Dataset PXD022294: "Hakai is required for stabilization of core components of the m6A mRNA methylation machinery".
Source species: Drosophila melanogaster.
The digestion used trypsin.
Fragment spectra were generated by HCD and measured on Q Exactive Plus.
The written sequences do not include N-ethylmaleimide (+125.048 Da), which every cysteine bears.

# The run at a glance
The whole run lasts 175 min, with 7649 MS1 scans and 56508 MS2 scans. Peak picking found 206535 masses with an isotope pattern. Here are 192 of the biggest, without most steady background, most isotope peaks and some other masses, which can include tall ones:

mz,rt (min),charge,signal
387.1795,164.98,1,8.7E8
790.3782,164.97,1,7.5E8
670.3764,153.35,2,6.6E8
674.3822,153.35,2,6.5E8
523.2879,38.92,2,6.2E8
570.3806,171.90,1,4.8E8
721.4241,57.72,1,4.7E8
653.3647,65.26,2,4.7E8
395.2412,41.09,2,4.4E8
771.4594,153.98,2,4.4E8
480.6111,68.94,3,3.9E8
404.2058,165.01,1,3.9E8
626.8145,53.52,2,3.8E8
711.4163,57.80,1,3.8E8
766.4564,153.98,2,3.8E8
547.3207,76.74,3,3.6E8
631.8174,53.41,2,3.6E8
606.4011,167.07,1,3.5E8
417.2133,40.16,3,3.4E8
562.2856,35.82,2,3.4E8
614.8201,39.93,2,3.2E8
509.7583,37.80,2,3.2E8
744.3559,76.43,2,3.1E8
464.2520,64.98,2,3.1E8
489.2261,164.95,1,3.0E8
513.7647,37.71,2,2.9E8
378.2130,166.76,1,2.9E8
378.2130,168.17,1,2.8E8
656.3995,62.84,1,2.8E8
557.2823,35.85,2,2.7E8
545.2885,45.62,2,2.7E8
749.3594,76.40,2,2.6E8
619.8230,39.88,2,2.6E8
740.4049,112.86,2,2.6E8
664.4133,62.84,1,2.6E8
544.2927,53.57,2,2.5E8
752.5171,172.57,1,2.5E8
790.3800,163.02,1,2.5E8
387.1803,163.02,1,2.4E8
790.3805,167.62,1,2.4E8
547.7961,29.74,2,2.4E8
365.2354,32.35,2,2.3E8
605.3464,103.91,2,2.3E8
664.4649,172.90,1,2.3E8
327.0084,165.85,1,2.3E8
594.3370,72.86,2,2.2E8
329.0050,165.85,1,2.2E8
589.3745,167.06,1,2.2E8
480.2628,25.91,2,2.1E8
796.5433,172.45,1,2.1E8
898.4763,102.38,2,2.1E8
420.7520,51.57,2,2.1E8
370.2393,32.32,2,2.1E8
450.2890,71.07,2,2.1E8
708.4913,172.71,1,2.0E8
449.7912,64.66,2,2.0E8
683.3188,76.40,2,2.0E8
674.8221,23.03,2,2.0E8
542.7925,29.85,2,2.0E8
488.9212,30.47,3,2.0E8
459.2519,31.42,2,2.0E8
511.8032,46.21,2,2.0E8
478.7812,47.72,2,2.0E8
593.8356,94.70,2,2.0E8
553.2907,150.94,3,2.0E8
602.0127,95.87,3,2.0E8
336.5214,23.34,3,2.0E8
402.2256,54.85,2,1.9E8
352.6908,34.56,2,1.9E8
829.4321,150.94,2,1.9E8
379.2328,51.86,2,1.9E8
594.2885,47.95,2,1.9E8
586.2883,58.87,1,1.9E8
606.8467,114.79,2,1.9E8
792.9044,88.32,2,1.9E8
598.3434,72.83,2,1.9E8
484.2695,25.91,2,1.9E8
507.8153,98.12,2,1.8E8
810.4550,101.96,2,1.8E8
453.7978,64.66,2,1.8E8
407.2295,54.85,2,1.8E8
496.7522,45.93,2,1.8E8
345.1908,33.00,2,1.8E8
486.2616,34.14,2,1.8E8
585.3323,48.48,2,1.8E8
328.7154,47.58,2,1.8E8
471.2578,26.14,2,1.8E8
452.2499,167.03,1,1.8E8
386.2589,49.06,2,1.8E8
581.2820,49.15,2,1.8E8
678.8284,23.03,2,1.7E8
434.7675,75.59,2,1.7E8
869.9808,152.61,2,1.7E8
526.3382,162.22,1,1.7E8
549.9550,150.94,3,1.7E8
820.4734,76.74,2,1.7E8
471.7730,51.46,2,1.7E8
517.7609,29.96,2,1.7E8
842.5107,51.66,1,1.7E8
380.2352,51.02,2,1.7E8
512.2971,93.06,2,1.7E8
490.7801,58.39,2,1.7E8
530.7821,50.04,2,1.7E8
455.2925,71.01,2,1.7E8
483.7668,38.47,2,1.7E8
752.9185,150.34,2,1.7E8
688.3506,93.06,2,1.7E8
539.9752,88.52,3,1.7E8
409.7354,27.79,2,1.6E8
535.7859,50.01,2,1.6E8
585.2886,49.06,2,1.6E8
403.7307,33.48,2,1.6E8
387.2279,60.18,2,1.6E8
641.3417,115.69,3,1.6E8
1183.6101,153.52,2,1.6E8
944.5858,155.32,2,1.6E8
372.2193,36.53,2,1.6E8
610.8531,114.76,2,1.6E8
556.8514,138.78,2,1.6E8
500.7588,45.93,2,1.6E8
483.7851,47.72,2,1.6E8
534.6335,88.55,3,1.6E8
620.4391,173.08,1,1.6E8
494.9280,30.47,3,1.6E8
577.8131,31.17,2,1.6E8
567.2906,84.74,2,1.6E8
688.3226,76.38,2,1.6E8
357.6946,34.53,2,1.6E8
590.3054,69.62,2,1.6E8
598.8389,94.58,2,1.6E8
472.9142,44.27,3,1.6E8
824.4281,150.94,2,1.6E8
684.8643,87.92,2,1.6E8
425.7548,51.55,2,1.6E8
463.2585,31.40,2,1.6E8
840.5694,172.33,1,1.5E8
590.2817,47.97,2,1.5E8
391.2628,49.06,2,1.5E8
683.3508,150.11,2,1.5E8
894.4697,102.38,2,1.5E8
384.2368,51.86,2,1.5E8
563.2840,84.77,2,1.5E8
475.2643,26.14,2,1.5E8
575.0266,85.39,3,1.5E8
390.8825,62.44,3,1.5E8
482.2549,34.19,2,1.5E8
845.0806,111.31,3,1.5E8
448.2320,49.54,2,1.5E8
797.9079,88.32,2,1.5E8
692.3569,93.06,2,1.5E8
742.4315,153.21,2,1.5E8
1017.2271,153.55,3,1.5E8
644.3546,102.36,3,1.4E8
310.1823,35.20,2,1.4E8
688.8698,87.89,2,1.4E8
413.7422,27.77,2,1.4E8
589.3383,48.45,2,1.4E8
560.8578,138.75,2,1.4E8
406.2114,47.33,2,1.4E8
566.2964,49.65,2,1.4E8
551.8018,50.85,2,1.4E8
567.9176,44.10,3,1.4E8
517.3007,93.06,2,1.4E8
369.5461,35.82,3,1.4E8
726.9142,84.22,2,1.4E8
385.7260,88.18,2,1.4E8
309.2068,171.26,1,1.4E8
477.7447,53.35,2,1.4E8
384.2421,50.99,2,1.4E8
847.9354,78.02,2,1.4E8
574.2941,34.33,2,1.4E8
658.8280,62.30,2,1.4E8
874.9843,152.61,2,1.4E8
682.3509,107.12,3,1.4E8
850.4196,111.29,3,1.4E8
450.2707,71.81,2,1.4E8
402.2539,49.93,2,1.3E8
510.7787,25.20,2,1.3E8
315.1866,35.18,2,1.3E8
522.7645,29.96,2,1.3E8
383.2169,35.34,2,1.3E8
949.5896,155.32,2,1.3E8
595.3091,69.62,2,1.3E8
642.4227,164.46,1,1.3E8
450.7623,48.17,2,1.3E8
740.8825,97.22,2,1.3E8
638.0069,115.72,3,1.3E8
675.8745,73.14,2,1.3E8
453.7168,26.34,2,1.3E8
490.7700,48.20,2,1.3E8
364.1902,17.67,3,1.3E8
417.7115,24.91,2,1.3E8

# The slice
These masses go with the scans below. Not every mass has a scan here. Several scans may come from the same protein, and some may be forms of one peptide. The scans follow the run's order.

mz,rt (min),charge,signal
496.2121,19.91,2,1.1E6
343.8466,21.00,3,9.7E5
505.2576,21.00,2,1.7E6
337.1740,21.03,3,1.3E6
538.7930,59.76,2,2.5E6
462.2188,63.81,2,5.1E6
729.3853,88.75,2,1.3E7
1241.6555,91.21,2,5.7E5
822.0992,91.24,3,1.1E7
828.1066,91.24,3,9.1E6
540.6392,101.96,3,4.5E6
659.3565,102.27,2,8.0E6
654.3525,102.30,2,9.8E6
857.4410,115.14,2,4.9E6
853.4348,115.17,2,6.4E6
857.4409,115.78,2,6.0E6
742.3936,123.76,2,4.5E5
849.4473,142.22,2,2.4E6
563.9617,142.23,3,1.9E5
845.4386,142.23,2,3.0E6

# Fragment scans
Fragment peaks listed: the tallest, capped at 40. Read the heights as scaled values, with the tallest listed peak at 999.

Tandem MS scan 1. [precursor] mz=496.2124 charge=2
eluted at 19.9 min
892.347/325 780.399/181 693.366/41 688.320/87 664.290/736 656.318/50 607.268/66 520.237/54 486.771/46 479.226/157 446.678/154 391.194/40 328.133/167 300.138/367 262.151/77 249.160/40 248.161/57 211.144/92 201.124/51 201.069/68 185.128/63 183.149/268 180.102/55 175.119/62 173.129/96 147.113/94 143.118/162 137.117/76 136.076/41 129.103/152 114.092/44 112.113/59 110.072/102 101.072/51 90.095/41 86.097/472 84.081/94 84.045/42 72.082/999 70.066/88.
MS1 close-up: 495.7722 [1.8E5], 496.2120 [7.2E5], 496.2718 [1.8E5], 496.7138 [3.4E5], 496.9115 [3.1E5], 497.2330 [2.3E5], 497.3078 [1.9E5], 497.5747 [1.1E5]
Peptide matches:
  VCGSEESR (99%)
Source protein: Peptide-N(4)-(N-acetyl-beta-glucosaminyl)asparagine amidase (Pngl, Q7KRR5)
Explained peaks: 72.08 is immonium V | 84.05 is immonium E-H2O | 175.12 is y1 | 262.15 is y2 | 300.14 is a2 | 328.13 is b2 | 391.19 is y3 | 446.68 is y7++ | 520.24 is y4 | 607.27 is y5 | 664.29 is y6 | 892.35 is y7

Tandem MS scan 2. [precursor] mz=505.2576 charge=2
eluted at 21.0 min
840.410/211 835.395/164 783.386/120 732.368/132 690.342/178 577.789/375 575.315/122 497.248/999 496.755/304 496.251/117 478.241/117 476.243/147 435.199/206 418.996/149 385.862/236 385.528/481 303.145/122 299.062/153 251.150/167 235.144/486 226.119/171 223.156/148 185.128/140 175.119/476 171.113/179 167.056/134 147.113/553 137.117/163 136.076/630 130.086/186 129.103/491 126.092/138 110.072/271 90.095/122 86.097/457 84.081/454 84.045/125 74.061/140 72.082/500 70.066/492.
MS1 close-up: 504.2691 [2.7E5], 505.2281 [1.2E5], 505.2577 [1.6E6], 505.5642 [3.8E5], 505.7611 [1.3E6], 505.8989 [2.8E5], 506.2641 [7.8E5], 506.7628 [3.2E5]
Peptide matches:
  YRDALSER (90%)
Source protein: Peptide-N(4)-(N-acetyl-beta-glucosaminyl)asparagine amidase (Pngl, Q7KRR5)
Explained peaks: 84.05 is immonium E-H2O | 86.10 is immonium L/I | 136.08 is immonium Y | 175.12 is y1 | 303.15 is b2-NH3 | 435.20 is b3 | 496.25 is precursor-H2O++ | 575.32 is y5 | 690.34 is y6 | 835.40 is b7

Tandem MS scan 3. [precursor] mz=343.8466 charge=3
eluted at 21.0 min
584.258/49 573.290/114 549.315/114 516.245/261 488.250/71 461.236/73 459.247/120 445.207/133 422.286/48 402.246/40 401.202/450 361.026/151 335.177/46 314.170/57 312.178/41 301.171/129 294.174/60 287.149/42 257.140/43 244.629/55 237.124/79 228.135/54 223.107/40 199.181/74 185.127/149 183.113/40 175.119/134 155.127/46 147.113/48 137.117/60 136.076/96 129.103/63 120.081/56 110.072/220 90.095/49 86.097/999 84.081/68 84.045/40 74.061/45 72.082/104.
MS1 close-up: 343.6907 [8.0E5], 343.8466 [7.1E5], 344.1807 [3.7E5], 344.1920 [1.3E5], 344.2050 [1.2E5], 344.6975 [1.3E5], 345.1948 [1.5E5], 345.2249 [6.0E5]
Peptide matches:
  YR[+10.0083]DALSER[+10.0083] (98%)
Source protein: Peptide-N(4)-(N-acetyl-beta-glucosaminyl)asparagine amidase (Pngl, Q7KRR5)
Explained peaks: 84.05 is immonium E-H2O | 86.10 is immonium L/I | 136.08 is immonium Y | 185.13 is y1 | 223.11 is b3++ | 314.17 is y2 | 401.20 is y3 | 445.21 is b3 | 488.25 is a4 | 516.25 is b4

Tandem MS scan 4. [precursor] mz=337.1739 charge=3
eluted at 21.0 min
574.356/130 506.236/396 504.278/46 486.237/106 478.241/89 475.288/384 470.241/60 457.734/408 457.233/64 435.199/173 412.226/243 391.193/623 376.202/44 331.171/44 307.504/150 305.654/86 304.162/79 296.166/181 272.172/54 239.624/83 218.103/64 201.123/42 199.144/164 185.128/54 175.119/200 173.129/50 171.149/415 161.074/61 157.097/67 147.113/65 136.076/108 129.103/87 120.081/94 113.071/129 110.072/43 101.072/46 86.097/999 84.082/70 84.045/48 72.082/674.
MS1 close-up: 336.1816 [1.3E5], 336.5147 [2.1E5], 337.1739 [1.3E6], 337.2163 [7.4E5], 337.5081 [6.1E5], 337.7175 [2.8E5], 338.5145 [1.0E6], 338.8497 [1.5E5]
Peptide matches:
  YRDALSER (99%)
Source protein: Peptide-N(4)-(N-acetyl-beta-glucosaminyl)asparagine amidase (Pngl, Q7KRR5)
Explained peaks: 84.05 is immonium E-H2O | 86.10 is immonium L/I | 136.08 is immonium Y | 175.12 is y1 | 218.10 is b3++ | 304.16 is y2 | 331.17 is precursor-H2O+++ | 391.19 is y3 | 435.20 is b3 | 478.24 is a4 | 504.28 is y4 | 506.24 is b4

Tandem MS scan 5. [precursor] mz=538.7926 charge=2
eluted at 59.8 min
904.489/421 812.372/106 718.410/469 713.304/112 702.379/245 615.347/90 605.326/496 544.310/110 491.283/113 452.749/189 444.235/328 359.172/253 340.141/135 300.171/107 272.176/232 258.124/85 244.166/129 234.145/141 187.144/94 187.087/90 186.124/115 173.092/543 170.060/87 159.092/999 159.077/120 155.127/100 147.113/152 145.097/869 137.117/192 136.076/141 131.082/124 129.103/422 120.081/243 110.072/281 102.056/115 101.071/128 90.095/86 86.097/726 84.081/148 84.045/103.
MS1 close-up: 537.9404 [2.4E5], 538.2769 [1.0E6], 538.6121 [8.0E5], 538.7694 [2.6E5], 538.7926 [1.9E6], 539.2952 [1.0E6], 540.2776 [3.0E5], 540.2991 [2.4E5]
Peptide matches:
  TAWLNGTVSK (99%)
Source protein: Peptide-N(4)-(N-acetyl-beta-glucosaminyl)asparagine amidase (Pngl, Q7KRR5)
Explained peaks: 84.08 is immonium K-NH3 | 86.10 is immonium L/I | 129.10 is y1-H2O | 131.08 is internal-GT-CO | 145.10 is a2 | 147.11 is y1 | 159.08 is internal-GT | 159.09 is immonium W | 173.09 is b2 | 234.15 is y2 | 258.12 is internal-AW | 272.18 is internal-WL-CO | 300.17 is internal-WL | 359.17 is b3 | 444.24 is y8-NH3++ | 452.75 is y8++ | 491.28 is y5 | 605.33 is y6 | 718.41 is y7 | 904.49 is y8

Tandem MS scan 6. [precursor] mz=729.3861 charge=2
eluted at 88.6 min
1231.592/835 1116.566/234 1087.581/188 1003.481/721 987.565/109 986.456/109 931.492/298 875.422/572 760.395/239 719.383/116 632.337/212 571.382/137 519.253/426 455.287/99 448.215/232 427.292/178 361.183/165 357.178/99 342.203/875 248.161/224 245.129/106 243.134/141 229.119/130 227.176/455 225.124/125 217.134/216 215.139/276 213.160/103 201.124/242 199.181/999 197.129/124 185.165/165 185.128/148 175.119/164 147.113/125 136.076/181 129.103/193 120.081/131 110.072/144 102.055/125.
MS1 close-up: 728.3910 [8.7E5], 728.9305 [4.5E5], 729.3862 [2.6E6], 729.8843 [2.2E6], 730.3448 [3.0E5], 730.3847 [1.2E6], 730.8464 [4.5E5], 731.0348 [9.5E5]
Peptide matches:
  LIDIQDQIASGER (99%)
Source protein: Peptide-N(4)-(N-acetyl-beta-glucosaminyl)asparagine amidase (Pngl, Q7KRR5)
Explained peaks: 102.06 is immonium E | 175.12 is y1 | 185.13 is internal-IA | 199.18 is a2 | 201.12 is internal-ID-CO | 227.18 is b2 | 229.12 is internal-ID | 342.20 is b3 | 357.18 is internal-DIQ | 361.18 is y3 | 427.29 is a4 | 448.22 is y4 | 455.29 is b4 | 519.25 is y5 | 632.34 is y6 | 760.40 is y7 | 875.42 is y8 | 986.46 is y9-NH3 | 1003.48 is y9 | 1116.57 is y10 | 1231.59 is y11

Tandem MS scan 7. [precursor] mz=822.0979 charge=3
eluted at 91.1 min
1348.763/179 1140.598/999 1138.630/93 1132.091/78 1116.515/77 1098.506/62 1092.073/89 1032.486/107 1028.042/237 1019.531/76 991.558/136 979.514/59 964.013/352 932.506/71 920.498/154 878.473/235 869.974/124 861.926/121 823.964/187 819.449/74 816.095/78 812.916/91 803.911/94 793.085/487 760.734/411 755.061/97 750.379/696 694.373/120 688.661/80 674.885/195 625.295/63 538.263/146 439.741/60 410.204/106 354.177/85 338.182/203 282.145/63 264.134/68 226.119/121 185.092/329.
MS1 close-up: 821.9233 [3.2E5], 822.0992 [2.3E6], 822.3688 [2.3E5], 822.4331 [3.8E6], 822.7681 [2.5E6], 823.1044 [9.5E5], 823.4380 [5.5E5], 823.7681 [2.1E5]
Peptide matches:
  SPPQQSTTSTTPLFIKPSVEYR (99%)
Source protein: Peptide-N(4)-(N-acetyl-beta-glucosaminyl)asparagine amidase (Pngl, Q7KRR5)
Explained peaks: 185.09 is b2 | 226.12 is internal-PQ | 264.13 is b3-H2O | 282.15 is b3 | 338.18 is y2 | 354.18 is internal-PQQ | 410.20 is b4 | 439.74 is y7++ | 538.26 is b5 | 625.30 is b6 | 674.89 is y11++ | 750.38 is y6 | 760.73 is y20+++ | 793.09 is y21+++ | 816.10 is precursor-H2O+++ | 819.45 is y14++ | 869.97 is y15++ | 878.47 is y7 | 920.50 is y16++ | 964.01 is y17++ | 991.56 is y8 | 1019.53 is y18-NH3++ | 1028.04 is y18++ | 1092.07 is y19++ | 1098.51 is b11-H2O | 1116.52 is b11 | 1132.09 is y20-NH3++ | 1138.63 is y9 | 1140.60 is y20++ | 1348.76 is y11

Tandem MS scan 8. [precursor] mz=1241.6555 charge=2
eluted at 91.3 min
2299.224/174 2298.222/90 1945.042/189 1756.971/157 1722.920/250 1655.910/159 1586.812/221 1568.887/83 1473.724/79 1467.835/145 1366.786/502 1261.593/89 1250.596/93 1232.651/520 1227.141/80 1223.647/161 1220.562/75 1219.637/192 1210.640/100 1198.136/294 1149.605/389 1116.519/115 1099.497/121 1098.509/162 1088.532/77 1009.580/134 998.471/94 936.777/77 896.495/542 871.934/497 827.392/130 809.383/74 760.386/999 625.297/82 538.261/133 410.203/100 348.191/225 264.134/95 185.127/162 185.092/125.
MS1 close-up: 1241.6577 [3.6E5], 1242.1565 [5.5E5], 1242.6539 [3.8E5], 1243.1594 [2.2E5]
Relative to scan 7, the neutral mass is about 18.02 Da heavier. Shared peaks include that scan's b2, b4, b5, b6 and b11. Moved by the same mass: scan 7's y7 to 896.50, y8 to 1009.58, y11 to 1366.79.
Peptide matches:
  SPPQQSTTSTTPLFIK[+8.0142]PSVEYR[+10.0083] (99%)
Source protein: Peptide-N(4)-(N-acetyl-beta-glucosaminyl)asparagine amidase (Pngl, Q7KRR5)
Explained peaks: 185.09 is b2 | 185.13 is y1 | 264.13 is b3-H2O | 348.19 is y2 | 410.20 is b4 | 538.26 is b5 | 625.30 is b6 | 760.39 is y6 | 809.38 is b8-H2O | 827.39 is b8 | 896.50 is y7 | 1009.58 is y8 | 1098.51 is b11-H2O | 1099.50 is b11-NH3 | 1116.52 is b11 | 1198.14 is y21++ | 1232.65 is precursor-H2O++ | 1366.79 is y11 | 1467.84 is y12 | 1473.72 is b14 | 1568.89 is y13 | 1586.81 is b15 | 1655.91 is y14 | 1722.92 is b16 | 1756.97 is y15 | 1945.04 is y17 | 2298.22 is y20 | 2299.22 is y20 iso1

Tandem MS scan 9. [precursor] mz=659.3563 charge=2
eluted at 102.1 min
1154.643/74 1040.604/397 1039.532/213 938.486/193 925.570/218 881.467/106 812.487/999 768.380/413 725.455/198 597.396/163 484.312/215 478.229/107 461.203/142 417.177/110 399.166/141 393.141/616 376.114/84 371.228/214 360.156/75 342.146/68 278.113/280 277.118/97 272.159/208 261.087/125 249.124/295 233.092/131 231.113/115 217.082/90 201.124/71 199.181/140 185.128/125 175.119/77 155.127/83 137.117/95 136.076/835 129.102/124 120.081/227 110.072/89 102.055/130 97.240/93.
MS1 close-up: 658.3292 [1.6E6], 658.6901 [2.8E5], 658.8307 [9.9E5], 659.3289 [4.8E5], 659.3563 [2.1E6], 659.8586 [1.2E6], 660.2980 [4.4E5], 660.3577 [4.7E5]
Peptide matches:
  YNDISQLLVSR[+10.0083] (99%)
Source protein: Peptide-N(4)-(N-acetyl-beta-glucosaminyl)asparagine amidase (Pngl, Q7KRR5)
Explained peaks: 136.08 is immonium Y | 185.13 is y1 | 201.12 is internal-IS | 261.09 is b2-NH3 | 272.16 is y2 | 278.11 is b2 | 371.23 is y3 | 376.11 is b3-NH3 | 393.14 is b3 | 484.31 is y4 | 597.40 is y5 | 725.46 is y6 | 812.49 is y7 | 925.57 is y8 | 1040.60 is y9 | 1154.64 is y10

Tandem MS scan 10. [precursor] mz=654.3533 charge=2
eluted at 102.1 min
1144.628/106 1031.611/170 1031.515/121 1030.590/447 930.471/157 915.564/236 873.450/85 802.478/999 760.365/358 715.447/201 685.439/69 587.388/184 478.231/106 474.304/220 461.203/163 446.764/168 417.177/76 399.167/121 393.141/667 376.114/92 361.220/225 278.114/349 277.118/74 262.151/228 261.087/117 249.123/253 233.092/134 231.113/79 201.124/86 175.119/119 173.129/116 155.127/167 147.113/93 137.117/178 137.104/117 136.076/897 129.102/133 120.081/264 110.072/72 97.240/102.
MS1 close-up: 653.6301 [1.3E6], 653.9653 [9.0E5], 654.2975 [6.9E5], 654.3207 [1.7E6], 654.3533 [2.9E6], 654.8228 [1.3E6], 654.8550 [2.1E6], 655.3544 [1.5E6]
Compared with scan 9, the neutral mass is about 10.01 Da lighter. Recurring here: scan 9's b2 and b3. Moved by the same mass: that scan's y1 to 175.12, y2 to 262.15, y3 to 361.22, y4 to 474.30, y5 to 587.39.
Peptide matches:
  YNDISQLLVSR (99%)
Source protein: Peptide-N(4)-(N-acetyl-beta-glucosaminyl)asparagine amidase (Pngl, Q7KRR5)
Explained peaks: 136.08 is immonium Y | 173.13 is internal-IS-CO | 175.12 is y1 | 201.12 is internal-IS | 261.09 is b2-NH3 | 262.15 is y2 | 278.11 is b2 | 361.22 is y3 | 376.11 is b3-NH3 | 393.14 is b3 | 474.30 is y4 | 587.39 is y5 | 715.45 is y6 | 802.48 is y7 | 915.56 is y8 | 1030.59 is y9 | 1144.63 is y10
Probably co-isolated: EFTGLGNCLTK [z=2] - 147.11 is y1 | 277.12 is b2 | 760.37 is y6 | 873.45 is y7 | 930.47 is y8 | 1031.52 is y9

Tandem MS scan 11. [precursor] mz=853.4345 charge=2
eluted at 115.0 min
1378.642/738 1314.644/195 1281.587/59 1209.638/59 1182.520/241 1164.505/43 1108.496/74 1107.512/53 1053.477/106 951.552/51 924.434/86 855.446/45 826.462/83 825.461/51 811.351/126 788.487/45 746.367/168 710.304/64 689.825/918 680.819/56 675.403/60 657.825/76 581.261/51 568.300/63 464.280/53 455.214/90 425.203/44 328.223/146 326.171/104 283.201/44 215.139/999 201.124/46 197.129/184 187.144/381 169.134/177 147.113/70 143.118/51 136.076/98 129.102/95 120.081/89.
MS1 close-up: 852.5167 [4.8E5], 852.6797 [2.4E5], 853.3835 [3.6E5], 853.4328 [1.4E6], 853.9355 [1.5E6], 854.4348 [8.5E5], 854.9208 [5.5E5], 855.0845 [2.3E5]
Peptide matches:
  TLIPVEELTEM[+15.9949]ASEK (99%)
Source protein: Peptide-N(4)-(N-acetyl-beta-glucosaminyl)asparagine amidase (Pngl, Q7KRR5)
Explained peaks: 129.10 is y1-H2O | 147.11 is y1 | 187.14 is a2 | 197.13 is b2-H2O | 215.14 is b2 | 326.17 is internal-PVE | 328.22 is b3 | 455.21 is internal-PVEE | 568.30 is internal-PVEEL | 581.26 is y5 | 657.83 is y12-CH4SO++ | 680.82 is y12-H2O++ | 689.83 is y12++ | 710.30 is y6 | 746.37 is y13++ | 811.35 is y7 | 924.43 is y8 | 1053.48 is y9 | 1164.51 is y10-H2O | 1182.52 is y10 | 1281.59 is y11 | 1314.64 is y12-CH4SO | 1378.64 is y12

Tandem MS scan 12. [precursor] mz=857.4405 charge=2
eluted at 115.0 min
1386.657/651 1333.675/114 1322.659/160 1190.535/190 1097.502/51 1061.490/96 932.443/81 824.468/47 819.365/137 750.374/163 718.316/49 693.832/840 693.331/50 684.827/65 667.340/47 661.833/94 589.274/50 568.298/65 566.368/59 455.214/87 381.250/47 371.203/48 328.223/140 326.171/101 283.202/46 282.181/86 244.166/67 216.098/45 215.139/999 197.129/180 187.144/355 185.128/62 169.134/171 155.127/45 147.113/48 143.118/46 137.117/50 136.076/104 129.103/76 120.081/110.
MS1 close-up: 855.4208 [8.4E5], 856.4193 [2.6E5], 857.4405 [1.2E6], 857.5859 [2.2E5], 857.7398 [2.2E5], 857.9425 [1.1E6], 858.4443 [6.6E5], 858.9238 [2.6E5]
Against scan 11, this peptide measures about 8.01 Da heavier. The peaks in common include that scan's b2 and b3. Moved by the same mass: scan 11's y1 to 155.13, y5 to 589.27, y6 to 718.32, y7 to 819.37, y8 to 932.44.
Peptide matches:
  TLIPVEELTEM[+15.9949]ASEK[+8.0142] (99%)
Source protein: Peptide-N(4)-(N-acetyl-beta-glucosaminyl)asparagine amidase (Pngl, Q7KRR5)
Explained peaks: 137.12 is y1-H2O | 155.13 is y1 | 187.14 is a2 | 197.13 is b2-H2O | 215.14 is b2 | 326.17 is internal-PVE | 328.22 is b3 | 371.20 is y3 | 455.21 is internal-PVEE | 568.30 is internal-PVEEL | 589.27 is y5 | 661.83 is y12-CH4SO++ | 684.83 is y12-H2O++ | 693.83 is y12++ | 718.32 is y6 | 750.37 is y13++ | 819.37 is y7 | 932.44 is y8 | 1061.49 is y9 | 1190.54 is y10 | 1322.66 is y12-CH4SO | 1386.66 is y12

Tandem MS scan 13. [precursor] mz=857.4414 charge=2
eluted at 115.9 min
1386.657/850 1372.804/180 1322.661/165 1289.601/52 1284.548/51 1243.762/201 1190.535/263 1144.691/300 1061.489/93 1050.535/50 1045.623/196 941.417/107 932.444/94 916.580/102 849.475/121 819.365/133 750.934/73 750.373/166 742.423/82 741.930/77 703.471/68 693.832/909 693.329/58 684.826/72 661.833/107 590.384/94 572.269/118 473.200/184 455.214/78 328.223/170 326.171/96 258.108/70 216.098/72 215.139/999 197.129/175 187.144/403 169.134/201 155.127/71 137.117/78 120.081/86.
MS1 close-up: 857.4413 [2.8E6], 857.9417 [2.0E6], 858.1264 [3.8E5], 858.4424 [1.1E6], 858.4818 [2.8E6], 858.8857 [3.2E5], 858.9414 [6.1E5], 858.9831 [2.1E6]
Same precursor as scan 12. The peaks in common include that scan's y1, y7, y8, y9, y10, y12, y12++ and y13++.
Peptide matches:
  TLIPVEELTEM[+15.9949]ASEK[+8.0142] (99%)
Source protein: Peptide-N(4)-(N-acetyl-beta-glucosaminyl)asparagine amidase (Pngl, Q7KRR5)
Explained peaks: 137.12 is y1-H2O | 155.13 is y1 | 187.14 is a2 | 197.13 is b2-H2O | 215.14 is b2 | 326.17 is internal-PVE | 328.22 is b3 | 455.21 is internal-PVEE | 661.83 is y12-CH4SO++ | 684.83 is y12-H2O++ | 693.83 is y12++ | 750.37 is y13++ | 819.37 is y7 | 932.44 is y8 | 1061.49 is y9 | 1190.54 is y10 | 1289.60 is y11 | 1322.66 is y12-CH4SO | 1386.66 is y12

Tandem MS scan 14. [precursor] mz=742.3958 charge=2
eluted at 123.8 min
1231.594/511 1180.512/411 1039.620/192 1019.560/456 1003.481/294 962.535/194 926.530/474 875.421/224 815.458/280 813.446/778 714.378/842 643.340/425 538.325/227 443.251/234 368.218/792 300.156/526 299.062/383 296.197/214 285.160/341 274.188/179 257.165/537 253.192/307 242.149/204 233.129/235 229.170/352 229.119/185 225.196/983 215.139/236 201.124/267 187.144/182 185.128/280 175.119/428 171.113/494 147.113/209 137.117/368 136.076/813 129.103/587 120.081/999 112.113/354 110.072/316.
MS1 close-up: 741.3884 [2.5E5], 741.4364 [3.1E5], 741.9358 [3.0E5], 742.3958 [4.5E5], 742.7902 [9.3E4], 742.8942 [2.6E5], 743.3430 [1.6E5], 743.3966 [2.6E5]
Peptide matches:
  [+26.0157]-LIDIQDQIASGER (35%)
  other (65%)
Source protein: Peptide-N(4)-(N-acetyl-beta-glucosaminyl)asparagine amidase (Pngl, Q7KRR5), if the peptide is right
Explained peaks: 112.11 is a1 | 175.12 is y1 | 225.20 is a2 | 253.19 is b2 | 368.22 is b3 | 875.42 is y8 | 1003.48 is y9 | 1231.59 is y11

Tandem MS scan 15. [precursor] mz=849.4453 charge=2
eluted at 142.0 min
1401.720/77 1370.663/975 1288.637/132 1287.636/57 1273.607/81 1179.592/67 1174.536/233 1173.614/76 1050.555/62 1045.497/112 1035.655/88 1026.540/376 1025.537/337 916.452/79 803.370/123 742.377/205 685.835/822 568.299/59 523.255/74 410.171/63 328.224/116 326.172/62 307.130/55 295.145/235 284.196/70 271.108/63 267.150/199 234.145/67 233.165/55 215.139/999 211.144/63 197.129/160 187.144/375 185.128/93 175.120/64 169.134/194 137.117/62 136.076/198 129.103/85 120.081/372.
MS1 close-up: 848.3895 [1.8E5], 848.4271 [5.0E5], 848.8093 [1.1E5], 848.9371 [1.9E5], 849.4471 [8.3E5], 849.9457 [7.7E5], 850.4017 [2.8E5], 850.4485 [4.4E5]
Compared with scan 12, this peptide measures about 15.99 Da lighter. Shared peaks include scan 12's b2 and b3. Shifted by that mass: that scan's y7 to 803.37, y8 to 916.45, y9 to 1045.50, y10 to 1174.54, y12 to 1370.66.
Peptide matches:
  TLIPVEELTEMASEK[+8.0142] (99%)
Source protein: Peptide-N(4)-(N-acetyl-beta-glucosaminyl)asparagine amidase (Pngl, Q7KRR5)
Explained peaks: 137.12 is y1-H2O | 187.14 is a2 | 197.13 is b2-H2O | 211.14 is internal-IP | 215.14 is b2 | 326.17 is internal-PVE | 328.22 is b3 | 523.26 is y9++ | 568.30 is internal-PVEEL | 685.84 is y12++ | 742.38 is y13++ | 803.37 is y7 | 916.45 is y8 | 1045.50 is y9 | 1174.54 is y10 | 1273.61 is y11 | 1370.66 is y12

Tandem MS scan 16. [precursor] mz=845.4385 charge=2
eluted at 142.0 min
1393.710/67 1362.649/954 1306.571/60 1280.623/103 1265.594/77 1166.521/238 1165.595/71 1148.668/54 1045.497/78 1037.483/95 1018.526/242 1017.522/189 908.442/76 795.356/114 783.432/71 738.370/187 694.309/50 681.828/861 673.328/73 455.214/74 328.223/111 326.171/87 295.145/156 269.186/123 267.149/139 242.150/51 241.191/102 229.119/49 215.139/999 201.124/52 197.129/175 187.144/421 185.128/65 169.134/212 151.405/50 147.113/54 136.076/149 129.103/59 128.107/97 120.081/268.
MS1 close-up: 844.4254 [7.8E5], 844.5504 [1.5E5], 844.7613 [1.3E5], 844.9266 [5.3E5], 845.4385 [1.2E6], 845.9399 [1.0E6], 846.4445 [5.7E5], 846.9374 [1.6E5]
Compared with scan 15, this peptide measures about 8.01 Da lighter. Recurring here: that scan's b2 and b3. Shifted by that mass: scan 15's y7 to 795.36, y8 to 908.44, y9 to 1037.48, y10 to 1166.52, y11 to 1265.59.
Peptide matches:
  TLIPVEELTEMASEK (99%)
Source protein: Peptide-N(4)-(N-acetyl-beta-glucosaminyl)asparagine amidase (Pngl, Q7KRR5)
Explained peaks: 129.10 is y1-H2O | 147.11 is y1 | 187.14 is a2 | 197.13 is b2-H2O | 201.12 is internal-VE-CO | 215.14 is b2 | 229.12 is internal-VE | 326.17 is internal-PVE | 328.22 is b3 | 455.21 is internal-PVEE | 681.83 is y12++ | 694.31 is y6 | 738.37 is y13++ | 795.36 is y7 | 908.44 is y8 | 1037.48 is y9 | 1166.52 is y10 | 1265.59 is y11 | 1362.65 is y12

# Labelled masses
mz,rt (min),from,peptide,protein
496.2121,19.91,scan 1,VCGSEESR,Pngl
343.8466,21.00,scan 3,YR[+10.0083]DALSER[+10.0083],Pngl
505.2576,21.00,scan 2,YRDALSER,Pngl
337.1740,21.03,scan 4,YRDALSER,Pngl
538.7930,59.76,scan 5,TAWLNGTVSK,Pngl
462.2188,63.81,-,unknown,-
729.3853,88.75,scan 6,LIDIQDQIASGER,Pngl
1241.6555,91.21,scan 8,SPPQQSTTSTTPLFIK[+8.0142]PSVEYR[+10.0083],Pngl
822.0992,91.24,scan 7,SPPQQSTTSTTPLFIKPSVEYR,Pngl
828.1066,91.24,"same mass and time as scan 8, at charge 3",SPPQQSTTSTTPLFIK[+8.0142]PSVEYR[+10.0083],Pngl
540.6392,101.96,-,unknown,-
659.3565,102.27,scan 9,YNDISQLLVSR[+10.0083],Pngl
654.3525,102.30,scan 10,YNDISQLLVSR,Pngl
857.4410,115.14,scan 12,TLIPVEELTEM[+15.9949]ASEK[+8.0142],Pngl
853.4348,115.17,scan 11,TLIPVEELTEM[+15.9949]ASEK,Pngl
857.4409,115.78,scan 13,TLIPVEELTEM[+15.9949]ASEK[+8.0142],Pngl
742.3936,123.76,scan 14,[+26.0157]-LIDIQDQIASGER (only a guess),"Pngl, if the peptide is right"
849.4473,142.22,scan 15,TLIPVEELTEMASEK[+8.0142],Pngl
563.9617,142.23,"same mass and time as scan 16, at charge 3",TLIPVEELTEMASEK,Pngl
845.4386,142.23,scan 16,TLIPVEELTEMASEK,Pngl

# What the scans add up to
- Scans 1, 2, 3, 4, 5, 6, 7, 8, 9, 10, 11, 12, 13, 15 and 16: 7 peptides of Peptide-N(4)-(N-acetyl-beta-glucosaminyl)asparagine amidase (Pngl, Q7KRR5). These scans cover residues 107-114, 116-147, 187-214, 248-255 and 282-292 of its 631 residues. Scan 14 may belong here too.